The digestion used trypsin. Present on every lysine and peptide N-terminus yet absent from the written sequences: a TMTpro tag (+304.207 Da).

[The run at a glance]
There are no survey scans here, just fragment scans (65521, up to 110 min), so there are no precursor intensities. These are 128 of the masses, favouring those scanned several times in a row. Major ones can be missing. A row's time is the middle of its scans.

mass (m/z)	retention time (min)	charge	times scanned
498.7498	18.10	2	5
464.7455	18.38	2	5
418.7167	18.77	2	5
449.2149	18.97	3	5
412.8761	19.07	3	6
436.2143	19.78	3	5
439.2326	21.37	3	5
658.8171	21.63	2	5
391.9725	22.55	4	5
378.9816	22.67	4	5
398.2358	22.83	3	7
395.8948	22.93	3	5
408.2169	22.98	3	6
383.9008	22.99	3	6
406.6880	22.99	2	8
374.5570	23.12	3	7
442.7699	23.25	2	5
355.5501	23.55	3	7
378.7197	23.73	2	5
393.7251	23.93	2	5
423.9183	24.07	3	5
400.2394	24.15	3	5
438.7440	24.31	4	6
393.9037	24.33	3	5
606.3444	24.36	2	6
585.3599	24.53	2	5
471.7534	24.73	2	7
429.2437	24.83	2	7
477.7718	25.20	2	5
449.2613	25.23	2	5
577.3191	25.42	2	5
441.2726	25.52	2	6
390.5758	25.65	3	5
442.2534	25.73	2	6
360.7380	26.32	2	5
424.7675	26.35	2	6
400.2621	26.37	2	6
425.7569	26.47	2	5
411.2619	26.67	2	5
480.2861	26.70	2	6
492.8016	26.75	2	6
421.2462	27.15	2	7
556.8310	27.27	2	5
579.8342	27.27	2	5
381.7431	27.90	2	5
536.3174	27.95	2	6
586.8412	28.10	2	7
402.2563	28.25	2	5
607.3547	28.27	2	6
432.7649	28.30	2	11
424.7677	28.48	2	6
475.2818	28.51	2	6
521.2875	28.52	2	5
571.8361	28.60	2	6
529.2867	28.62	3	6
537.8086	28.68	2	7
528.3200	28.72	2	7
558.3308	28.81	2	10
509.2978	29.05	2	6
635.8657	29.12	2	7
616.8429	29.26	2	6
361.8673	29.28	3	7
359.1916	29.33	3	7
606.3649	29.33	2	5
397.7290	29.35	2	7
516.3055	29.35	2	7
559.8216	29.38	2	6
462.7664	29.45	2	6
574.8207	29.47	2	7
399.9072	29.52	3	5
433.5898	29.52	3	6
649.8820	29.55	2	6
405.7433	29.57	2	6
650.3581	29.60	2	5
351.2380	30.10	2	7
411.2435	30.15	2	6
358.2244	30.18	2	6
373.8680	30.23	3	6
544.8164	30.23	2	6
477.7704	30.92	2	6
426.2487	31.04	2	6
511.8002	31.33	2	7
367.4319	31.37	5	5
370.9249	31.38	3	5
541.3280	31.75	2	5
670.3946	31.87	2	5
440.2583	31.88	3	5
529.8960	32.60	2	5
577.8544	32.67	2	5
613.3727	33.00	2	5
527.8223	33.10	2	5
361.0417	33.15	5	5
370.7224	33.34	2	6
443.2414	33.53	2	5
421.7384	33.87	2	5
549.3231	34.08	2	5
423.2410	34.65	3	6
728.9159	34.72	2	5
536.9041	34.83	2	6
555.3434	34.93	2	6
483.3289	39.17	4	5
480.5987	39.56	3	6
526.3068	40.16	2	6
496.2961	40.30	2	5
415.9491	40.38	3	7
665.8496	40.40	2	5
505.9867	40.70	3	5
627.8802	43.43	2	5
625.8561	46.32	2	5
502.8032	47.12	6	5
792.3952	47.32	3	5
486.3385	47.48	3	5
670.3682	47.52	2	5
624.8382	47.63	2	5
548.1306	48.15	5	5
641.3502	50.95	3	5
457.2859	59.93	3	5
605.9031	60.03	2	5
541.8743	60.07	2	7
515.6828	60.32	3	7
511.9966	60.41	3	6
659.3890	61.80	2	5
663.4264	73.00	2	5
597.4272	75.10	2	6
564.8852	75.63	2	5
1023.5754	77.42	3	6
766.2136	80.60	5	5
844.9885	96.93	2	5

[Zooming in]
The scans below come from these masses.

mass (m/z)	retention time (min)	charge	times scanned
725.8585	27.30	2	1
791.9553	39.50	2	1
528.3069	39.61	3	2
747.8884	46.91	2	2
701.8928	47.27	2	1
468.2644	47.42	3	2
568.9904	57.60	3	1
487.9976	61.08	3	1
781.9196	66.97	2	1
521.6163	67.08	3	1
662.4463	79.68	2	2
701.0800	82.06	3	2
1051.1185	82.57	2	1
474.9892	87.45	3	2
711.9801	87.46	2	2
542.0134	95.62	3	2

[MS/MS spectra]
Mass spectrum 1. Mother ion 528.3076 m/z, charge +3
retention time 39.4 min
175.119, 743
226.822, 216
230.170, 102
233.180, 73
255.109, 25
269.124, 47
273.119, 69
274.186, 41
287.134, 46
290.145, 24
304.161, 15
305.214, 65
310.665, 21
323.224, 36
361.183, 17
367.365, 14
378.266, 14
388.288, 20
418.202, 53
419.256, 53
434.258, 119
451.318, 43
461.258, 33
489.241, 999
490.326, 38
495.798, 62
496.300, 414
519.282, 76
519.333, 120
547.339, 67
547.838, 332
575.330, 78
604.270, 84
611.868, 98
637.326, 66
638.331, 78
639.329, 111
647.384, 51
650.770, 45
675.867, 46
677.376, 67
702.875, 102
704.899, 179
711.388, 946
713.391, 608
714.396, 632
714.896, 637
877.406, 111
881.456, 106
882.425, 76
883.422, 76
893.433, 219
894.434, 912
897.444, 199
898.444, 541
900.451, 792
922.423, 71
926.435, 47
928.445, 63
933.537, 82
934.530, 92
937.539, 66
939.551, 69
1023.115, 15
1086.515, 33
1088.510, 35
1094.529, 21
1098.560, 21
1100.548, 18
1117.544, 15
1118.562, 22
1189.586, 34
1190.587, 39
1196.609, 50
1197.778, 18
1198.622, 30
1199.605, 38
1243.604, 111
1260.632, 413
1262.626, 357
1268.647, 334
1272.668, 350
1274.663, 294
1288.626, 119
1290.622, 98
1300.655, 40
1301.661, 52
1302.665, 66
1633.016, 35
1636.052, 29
Possible identities:
1) ELKDAGADR	99%
Assignments:
- 175.119: y1
- 290.145: y2
- 361.183: y3
- 418.202: y4
- 489.241: y5
- 604.270: y6
- 575.330: y8^2
- 434.258: b1
- 547.339: b2
- 490.326: b3^2
- 547.838: b4^2
- 611.868: b6^2
- 647.384: b7^2
- 704.899: b8^2
- 273.119: y2-17
- 305.214: tag ion

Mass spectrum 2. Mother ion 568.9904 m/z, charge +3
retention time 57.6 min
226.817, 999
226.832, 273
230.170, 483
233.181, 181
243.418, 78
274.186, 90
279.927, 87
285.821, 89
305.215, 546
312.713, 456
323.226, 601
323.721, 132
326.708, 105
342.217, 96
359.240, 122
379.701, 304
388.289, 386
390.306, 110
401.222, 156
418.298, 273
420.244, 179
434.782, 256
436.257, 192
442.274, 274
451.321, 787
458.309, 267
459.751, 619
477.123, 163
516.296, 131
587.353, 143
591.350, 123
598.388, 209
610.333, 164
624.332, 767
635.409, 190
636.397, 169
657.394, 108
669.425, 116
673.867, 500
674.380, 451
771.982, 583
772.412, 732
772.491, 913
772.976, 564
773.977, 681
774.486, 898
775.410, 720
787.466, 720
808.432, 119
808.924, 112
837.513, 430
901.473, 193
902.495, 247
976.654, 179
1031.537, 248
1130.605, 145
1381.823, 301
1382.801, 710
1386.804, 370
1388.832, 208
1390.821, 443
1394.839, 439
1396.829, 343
Possible identities:
1) RNVEDLSEVALR	99%
Assignments:
- 359.240: y3
- 458.309: y4
- 587.353: y5
- 674.380: y6
- 787.466: y7
- 902.495: y8
- 1031.537: y9
- 1130.605: y10
- 459.751: b5^2
- 516.296: b6^2
- 624.332: b8^2
- 673.867: b9^2
- 342.217: y3-17
- 657.394: b3-17
- 901.473: b5-17
- 305.215: tag ion

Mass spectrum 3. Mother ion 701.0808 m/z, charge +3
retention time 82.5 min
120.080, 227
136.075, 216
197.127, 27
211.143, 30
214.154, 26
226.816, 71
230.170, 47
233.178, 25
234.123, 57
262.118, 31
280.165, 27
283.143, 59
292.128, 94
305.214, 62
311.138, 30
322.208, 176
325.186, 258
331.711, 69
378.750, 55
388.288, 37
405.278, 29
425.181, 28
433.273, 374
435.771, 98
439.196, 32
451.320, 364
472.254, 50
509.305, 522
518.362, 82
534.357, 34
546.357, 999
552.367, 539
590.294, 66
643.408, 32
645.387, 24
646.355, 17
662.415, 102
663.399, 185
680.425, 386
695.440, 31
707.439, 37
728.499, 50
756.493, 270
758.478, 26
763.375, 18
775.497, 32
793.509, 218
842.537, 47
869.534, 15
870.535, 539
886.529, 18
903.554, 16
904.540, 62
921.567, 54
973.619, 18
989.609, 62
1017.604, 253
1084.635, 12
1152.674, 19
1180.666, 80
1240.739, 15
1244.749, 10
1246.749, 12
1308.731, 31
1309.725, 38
Possible identities:
1) QLPLNFYQIQTK	99%
Assignments:
- 451.320: y1
- 552.367: y2
- 680.425: y3
- 793.509: y4
- 921.567: y5
- 1084.635: y6
- 433.273: b1
- 546.357: b2
- 643.408: b3
- 756.493: b4
- 870.535: b5
- 1017.604: b6
- 1180.666: b7
- 1308.731: b8
- 534.357: y2-18
- 662.415: y3-18
- 663.399: y3-17
- 331.711: y3-18^2
- 775.497: y4-18
- 903.554: y5-18
- 904.540: y5-17
- 405.278: a1
- 518.362: a2
- 728.499: a4
- 842.537: a5
- 989.609: a6
- 1152.674: a7
- 211.143: LP internal
- 234.123: NF-28 internal
- 262.118: NF internal
- 283.143: FY-28 internal
- 292.128: YQ internal
- 311.138: FY internal
- 325.186: PLN internal
- 425.181: NFY internal
- 439.196: FYQ internal
- 472.254: PLNF internal
- 763.375: PLNFYQ internal
- 120.080: immonium F
- 136.075: immonium Y
- 305.214: tag ion
- 1309.725: b8 isotope

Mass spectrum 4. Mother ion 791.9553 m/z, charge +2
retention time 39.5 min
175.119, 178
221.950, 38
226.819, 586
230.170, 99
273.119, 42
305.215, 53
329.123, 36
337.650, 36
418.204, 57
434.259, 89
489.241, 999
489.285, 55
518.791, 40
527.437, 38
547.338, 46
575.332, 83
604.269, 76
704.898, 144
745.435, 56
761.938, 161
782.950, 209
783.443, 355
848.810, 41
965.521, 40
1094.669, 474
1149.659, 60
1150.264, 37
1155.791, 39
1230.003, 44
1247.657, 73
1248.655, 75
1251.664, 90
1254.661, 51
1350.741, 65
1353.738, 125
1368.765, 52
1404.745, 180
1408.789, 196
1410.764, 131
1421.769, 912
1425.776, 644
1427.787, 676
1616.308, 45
Same neutral mass as scan 1, in a different charge state and at about the same time. Shared peaks include scan 1's b1, b2, b8^2, y1, y4, y5, y6 and y8^2.
Possible identities:
1) ELKDAGADR	99%
Assignments:
- 175.119: y1
- 418.204: y4
- 489.241: y5
- 604.269: y6
- 518.791: y7^2
- 1149.659: y8
- 575.332: y8^2
- 434.259: b1
- 547.338: b2
- 1094.669: b4
- 1408.789: b8
- 704.898: b8^2
- 273.119: y2-17
- 782.950: p-18^2
- 783.443: p-17^2
- 305.215: tag ion

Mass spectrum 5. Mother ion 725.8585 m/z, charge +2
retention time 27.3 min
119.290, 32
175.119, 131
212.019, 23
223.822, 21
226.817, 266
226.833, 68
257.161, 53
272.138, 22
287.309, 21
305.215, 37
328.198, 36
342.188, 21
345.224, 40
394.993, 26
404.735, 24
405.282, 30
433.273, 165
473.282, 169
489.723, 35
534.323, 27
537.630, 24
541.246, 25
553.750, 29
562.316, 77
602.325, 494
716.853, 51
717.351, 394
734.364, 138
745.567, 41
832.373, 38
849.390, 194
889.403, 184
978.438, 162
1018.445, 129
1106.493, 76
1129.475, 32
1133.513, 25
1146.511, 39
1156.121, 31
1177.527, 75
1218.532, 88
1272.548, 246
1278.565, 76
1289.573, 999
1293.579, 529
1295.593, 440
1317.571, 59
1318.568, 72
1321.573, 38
Possible identities:
1) QEGDDEQAVR	99%
Assignments:
- 175.119: y1
- 345.224: y3
- 473.282: y4
- 602.325: y5
- 717.351: y6
- 832.373: y7
- 889.403: y8
- 1018.445: y9
- 433.273: b1
- 562.316: b2
- 734.364: b4
- 849.390: b5
- 978.438: b6
- 1106.493: b7
- 1177.527: b8
- 257.161: y2-17
- 328.198: y3-17
- 405.282: a1
- 534.323: a2
- 716.853: p-18^2
- 305.215: tag ion

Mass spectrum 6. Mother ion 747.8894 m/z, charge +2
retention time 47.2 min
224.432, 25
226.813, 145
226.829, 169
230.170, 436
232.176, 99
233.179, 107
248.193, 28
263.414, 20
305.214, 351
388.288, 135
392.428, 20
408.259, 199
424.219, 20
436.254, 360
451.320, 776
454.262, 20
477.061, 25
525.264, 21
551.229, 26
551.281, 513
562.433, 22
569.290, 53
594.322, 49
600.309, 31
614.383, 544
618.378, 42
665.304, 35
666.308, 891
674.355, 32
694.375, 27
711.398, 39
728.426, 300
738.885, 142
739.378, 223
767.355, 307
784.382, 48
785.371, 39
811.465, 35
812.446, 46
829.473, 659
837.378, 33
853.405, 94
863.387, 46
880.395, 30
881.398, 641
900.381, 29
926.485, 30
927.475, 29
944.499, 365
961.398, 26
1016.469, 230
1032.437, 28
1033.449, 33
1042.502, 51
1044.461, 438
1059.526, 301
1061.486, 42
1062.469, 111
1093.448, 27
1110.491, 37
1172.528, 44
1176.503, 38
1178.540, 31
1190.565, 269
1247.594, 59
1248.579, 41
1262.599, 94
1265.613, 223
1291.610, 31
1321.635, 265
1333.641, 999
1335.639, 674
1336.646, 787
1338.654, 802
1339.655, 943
Possible identities:
1) MDDTNYK	99%
Assignments:
- 451.320: y1
- 614.383: y2
- 728.426: y3
- 829.473: y4
- 944.499: y5
- 1059.526: y6
- 436.254: b1
- 551.281: b2
- 666.308: b3
- 767.355: b4
- 881.398: b5
- 1044.461: b6
- 711.398: y3-17
- 811.465: y4-18
- 812.446: y4-17
- 926.485: y5-18
- 927.475: y5-17
- 1042.502: y6-17
- 863.387: b5-18
- 408.259: a1
- 853.405: a5
- 1016.469: a6
- 738.885: p-18^2
- 739.378: p-17^2
- 305.214: tag ion

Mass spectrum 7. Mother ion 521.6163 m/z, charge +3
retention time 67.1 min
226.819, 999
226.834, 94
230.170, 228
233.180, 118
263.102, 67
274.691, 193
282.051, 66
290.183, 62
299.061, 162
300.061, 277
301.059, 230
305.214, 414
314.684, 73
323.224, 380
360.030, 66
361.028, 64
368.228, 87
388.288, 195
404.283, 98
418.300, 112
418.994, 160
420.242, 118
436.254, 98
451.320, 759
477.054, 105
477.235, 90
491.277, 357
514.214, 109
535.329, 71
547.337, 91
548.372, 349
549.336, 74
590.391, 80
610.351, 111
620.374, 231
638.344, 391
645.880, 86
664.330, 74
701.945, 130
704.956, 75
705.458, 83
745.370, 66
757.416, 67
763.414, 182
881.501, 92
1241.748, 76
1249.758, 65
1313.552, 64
Possible identities:
1) DAFFDDPK	90%
Assignments:
- 451.320: y1
- 548.372: y2
- 274.691: y2^2
- 420.242: b1
- 491.277: b2
- 638.344: b3
- 610.351: a3
- 305.214: tag ion

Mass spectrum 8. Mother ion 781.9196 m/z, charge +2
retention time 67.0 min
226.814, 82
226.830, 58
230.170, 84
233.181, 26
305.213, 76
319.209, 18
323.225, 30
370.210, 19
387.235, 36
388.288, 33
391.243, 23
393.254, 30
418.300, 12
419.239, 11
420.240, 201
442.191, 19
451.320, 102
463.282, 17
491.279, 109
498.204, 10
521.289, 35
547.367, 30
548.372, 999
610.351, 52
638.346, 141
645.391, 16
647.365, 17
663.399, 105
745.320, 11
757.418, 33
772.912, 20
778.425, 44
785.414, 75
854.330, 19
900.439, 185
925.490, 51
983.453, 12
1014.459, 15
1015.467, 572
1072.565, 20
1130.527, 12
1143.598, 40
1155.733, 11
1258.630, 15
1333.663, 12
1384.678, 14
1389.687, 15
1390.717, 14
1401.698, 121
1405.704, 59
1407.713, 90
Same neutral mass as scan 7, in a different charge state and at about the same time. The peaks in common include scan 7's b1, b2, b3, y1 and y2.
Possible identities:
1) DAFFDDPK	99%
Assignments:
- 451.320: y1
- 548.372: y2
- 663.399: y3
- 778.425: y4
- 925.490: y5
- 1072.565: y6
- 1143.598: y7
- 420.240: b1
- 491.279: b2
- 638.346: b3
- 785.414: b4
- 900.439: b5
- 1015.467: b6
- 645.391: y3-18
- 463.282: a2
- 610.351: a3
- 757.418: a4
- 772.912: p-18^2
- 305.213: tag ion

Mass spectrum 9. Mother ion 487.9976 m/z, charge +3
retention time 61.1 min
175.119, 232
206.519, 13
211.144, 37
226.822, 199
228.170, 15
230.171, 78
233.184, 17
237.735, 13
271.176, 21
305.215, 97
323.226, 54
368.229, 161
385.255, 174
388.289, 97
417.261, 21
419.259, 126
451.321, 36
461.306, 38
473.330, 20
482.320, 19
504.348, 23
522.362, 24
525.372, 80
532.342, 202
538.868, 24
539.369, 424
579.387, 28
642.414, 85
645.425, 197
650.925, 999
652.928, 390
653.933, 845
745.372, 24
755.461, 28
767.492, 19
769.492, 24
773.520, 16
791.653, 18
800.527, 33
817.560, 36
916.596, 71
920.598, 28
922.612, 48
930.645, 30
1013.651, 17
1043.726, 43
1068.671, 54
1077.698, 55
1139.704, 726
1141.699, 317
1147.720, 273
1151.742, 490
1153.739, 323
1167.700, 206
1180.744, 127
Possible identities:
1) NLLKPLR	98%
Assignments:
- 175.119: y1
- 385.255: y3
- 817.560: y4
- 930.645: y5
- 1043.726: y6
- 522.362: y6^2
- 419.259: b1
- 532.342: b2
- 645.425: b3
- 539.369: b4^2
- 271.176: y2-17
- 368.229: y3-17
- 800.527: y4-17
- 579.387: b5-17^2
- 504.348: a2
- 482.320: p-17^3
- 305.215: tag ion

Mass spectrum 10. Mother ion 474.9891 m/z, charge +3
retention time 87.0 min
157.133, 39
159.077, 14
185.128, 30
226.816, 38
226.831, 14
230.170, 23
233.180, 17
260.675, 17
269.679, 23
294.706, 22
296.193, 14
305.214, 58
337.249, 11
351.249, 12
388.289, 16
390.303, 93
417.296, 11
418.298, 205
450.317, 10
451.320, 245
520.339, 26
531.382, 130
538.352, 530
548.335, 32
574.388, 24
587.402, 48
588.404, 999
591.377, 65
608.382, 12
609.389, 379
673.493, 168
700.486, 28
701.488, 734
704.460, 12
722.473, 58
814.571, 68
Possible identities:
1) ILGILASK	99%
Assignments:
- 451.320: y1
- 538.352: y2
- 269.679: y2^2
- 609.389: y3
- 722.473: y4
- 418.298: b1
- 531.382: b2
- 588.404: b3
- 701.488: b4
- 814.571: b5
- 520.339: y2-18
- 260.675: y2-18^2
- 591.377: y3-18
- 296.193: y3-18^2
- 704.460: y4-18
- 390.303: a1
- 673.493: a4
- 157.133: LA-28 internal
- 159.077: AS internal
- 185.128: LA internal
- 305.214: tag ion

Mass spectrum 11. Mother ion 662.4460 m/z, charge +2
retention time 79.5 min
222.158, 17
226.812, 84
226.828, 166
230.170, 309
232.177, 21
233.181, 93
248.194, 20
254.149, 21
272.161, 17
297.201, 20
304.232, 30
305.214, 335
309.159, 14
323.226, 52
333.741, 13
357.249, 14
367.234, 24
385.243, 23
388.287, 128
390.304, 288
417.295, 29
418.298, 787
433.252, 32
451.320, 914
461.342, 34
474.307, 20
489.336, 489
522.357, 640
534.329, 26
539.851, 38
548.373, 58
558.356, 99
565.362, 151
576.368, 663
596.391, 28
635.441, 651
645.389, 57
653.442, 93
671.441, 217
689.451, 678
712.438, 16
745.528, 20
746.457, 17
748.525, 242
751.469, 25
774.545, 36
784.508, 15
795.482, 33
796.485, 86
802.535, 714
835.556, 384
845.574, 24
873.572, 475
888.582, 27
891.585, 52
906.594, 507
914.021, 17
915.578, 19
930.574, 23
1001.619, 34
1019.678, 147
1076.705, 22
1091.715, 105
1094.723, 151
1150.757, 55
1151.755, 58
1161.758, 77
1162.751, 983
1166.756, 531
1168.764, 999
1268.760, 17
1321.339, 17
Possible identities:
1) LASILAK	75%
2) IASLLAK	25%
Assignments (best match):
- 451.320: y1
- 522.357: y2
- 635.441: y3
- 748.525: y4
- 835.556: y5
- 906.594: y6
- 418.298: b1
- 489.336: b2
- 576.368: b3
- 689.451: b4
- 802.535: b5
- 873.572: b6
- 888.582: y6-18
- 558.356: b3-18
- 671.441: b4-18
- 390.304: a1
- 461.342: a2
- 548.373: a3
- 774.545: a5
- 845.574: a6
- 653.442: p-18^2
- 254.149: ASI-18 internal
- 272.161: ASI internal
- 385.243: ASIL internal
- 305.214: tag ion

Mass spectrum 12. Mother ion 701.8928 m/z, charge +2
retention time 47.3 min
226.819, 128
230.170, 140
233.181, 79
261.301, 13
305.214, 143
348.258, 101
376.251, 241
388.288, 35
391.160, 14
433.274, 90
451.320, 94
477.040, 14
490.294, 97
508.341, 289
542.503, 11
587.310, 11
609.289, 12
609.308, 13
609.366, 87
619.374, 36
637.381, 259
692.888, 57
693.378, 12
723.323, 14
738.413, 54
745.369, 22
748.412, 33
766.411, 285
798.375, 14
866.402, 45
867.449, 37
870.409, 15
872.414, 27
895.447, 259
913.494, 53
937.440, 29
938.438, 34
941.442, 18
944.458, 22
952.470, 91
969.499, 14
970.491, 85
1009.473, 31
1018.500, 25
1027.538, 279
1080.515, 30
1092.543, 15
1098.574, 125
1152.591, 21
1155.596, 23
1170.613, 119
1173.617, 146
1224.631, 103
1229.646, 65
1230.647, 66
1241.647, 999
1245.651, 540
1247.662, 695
Possible identities:
1) AGGFEEGK	99%
Assignments:
- 451.320: y1
- 508.341: y2
- 637.381: y3
- 913.494: y5
- 1027.538: y7
- 376.251: b1
- 433.274: b2
- 490.294: b3
- 766.411: b5
- 895.447: b6
- 952.470: b7
- 619.374: y3-18
- 748.412: y4-18
- 348.258: a1
- 738.413: a5
- 867.449: a6
- 692.888: p-18^2
- 693.378: p-17^2
- 391.160: GGFE internal
- 305.214: tag ion

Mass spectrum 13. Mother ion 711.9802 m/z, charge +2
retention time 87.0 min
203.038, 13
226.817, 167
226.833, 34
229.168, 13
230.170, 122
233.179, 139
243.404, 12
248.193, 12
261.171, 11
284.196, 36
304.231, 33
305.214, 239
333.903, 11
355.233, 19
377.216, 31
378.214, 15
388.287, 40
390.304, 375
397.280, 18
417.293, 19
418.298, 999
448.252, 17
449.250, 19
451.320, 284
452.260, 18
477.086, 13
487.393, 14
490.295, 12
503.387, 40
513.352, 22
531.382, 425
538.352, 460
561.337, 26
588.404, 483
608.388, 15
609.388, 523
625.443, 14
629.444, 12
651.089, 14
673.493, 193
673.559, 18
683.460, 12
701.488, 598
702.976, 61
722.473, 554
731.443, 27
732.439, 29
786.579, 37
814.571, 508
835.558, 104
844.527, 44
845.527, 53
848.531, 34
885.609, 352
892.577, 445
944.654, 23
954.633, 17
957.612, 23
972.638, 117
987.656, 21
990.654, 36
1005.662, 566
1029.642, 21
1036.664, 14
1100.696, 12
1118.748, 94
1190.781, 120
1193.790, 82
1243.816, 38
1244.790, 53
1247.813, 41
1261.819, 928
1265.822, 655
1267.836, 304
Same neutral mass as scan 10, in a different charge state and at about the same time. Shared peaks include that scan's b2, b3, b4, b5, y1, y2, y3 and y4.
Possible identities:
1) ILGILASK	99%
Assignments:
- 451.320: y1
- 538.352: y2
- 609.388: y3
- 722.473: y4
- 835.558: y5
- 892.577: y6
- 1005.662: y7
- 418.298: b1
- 531.382: b2
- 588.404: b3
- 701.488: b4
- 814.571: b5
- 885.609: b6
- 972.638: b7
- 987.656: y7-18
- 954.633: b7-18
- 390.304: a1
- 503.387: a2
- 673.493: a4
- 786.579: a5
- 702.976: p-18^2
- 284.196: LGI internal
- 355.233: GILA internal
- 397.280: LGIL internal
- 305.214: tag ion

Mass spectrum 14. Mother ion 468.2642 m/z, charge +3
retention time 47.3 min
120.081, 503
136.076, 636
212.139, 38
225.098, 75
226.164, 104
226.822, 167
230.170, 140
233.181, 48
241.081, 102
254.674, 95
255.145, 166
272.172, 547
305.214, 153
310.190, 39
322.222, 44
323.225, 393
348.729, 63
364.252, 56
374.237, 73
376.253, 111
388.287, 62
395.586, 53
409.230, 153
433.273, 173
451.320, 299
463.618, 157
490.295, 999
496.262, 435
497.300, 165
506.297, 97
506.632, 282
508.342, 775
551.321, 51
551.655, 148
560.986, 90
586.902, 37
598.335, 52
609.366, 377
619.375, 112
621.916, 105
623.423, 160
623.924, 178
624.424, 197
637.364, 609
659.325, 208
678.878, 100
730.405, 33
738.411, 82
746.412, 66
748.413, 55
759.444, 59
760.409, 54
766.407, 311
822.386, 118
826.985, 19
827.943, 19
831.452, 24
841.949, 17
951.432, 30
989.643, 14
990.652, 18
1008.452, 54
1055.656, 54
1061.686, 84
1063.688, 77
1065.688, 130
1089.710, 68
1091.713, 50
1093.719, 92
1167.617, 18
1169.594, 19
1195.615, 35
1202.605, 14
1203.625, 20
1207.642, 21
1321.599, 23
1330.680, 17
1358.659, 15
Same neutral mass as scan 12, in a different charge state and at about the same time. Recurring here: that scan's b1, b2, b3, b5, y1 and y2.
Possible identities:
1) AGGFEEGK	99%
Assignments:
- 451.320: y1
- 226.164: y1^2
- 508.342: y2
- 254.674: y2^2
- 376.253: b1
- 433.273: b2
- 490.295: b3
- 637.364: b4
- 766.407: b5
- 619.375: y3-18
- 310.190: y3-18^2
- 748.413: y4-18
- 609.366: a4
- 738.411: a5
- 120.081: immonium F
- 305.214: tag ion

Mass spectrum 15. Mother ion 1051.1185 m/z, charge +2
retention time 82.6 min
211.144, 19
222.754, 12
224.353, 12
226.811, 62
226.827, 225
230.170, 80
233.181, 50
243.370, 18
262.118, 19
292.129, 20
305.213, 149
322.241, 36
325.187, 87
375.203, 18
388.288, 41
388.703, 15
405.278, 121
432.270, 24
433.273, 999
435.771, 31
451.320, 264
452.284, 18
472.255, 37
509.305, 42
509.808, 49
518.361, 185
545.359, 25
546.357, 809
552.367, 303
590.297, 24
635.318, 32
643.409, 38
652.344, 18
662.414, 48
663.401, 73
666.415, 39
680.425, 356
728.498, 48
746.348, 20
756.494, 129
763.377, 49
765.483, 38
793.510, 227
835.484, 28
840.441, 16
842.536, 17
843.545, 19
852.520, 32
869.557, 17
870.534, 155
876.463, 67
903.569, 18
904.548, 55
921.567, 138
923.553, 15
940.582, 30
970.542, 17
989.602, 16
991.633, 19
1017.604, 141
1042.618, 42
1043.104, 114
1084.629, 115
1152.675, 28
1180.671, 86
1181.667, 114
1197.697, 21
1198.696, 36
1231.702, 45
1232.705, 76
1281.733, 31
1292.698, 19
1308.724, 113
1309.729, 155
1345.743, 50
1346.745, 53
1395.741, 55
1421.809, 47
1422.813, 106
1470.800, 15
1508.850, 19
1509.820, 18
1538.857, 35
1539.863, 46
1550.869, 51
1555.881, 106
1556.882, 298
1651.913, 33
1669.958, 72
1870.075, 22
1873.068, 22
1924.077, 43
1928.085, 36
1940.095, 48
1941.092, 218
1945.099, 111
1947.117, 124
Same neutral mass as scan 3, at another charge and at about the same time. Recurring here: scan 3's b7, b8, y1, y2, y3, y4, y5 and y6.
Possible identities:
1) QLPLNFYQIQTK	99%
Assignments:
- 451.320: y1
- 552.367: y2
- 680.425: y3
- 793.510: y4
- 921.567: y5
- 1084.629: y6
- 1231.702: y7
- 1345.743: y8
- 1555.881: y10
- 433.273: b1
- 546.357: b2
- 643.409: b3
- 756.494: b4
- 870.534: b5
- 1017.604: b6
- 1180.671: b7
- 1308.724: b8
- 1421.809: b9
- 662.414: y3-18
- 663.401: y3-17
- 904.548: y5-17
- 1538.857: y10-17
- 852.520: b5-18
- 405.278: a1
- 518.361: a2
- 728.498: a4
- 842.536: a5
- 1152.675: a7
- 211.144: LP internal
- 262.118: NF internal
- 292.129: YQ internal
- 325.187: PLN internal
- 375.203: LNF internal
- 472.255: PLNF internal
- 635.318: PLNFY internal
- 763.377: PLNFYQ internal
- 305.213: tag ion
- 1181.667: b7 isotope
- 1309.729: b8 isotope
- 1346.745: y8 isotope
- 1539.863: y10-17 isotope

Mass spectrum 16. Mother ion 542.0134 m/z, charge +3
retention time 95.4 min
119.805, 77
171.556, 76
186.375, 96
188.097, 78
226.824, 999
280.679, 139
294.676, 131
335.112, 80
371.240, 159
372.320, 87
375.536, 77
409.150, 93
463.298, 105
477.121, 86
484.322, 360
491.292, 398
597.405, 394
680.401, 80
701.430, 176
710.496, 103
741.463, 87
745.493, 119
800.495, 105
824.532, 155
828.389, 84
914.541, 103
Possible identities:
1) WPLVNLLIVPR	99%
Assignments:
- 371.240: y3
- 484.322: y4
- 597.405: y5
- 710.496: y6
- 824.532: y7
- 491.292: b1
- 701.430: b3
- 800.495: b4
- 914.541: b5
- 463.298: a1

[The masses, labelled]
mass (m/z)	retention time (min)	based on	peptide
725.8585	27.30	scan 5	QEGDDEQAVR
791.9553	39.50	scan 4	ELKDAGADR
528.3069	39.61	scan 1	ELKDAGADR
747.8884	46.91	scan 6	MDDTNYK
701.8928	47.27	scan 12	AGGFEEGK
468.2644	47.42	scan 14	AGGFEEGK
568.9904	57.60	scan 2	RNVEDLSEVALR
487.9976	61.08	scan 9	NLLKPLR
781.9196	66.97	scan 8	DAFFDDPK
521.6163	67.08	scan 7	DAFFDDPK
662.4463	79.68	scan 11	LASILAK (I or L uncertain)
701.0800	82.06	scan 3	QLPLNFYQIQTK
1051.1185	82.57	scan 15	QLPLNFYQIQTK
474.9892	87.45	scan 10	ILGILASK
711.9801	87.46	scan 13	ILGILASK
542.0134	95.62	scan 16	WPLVNLLIVPR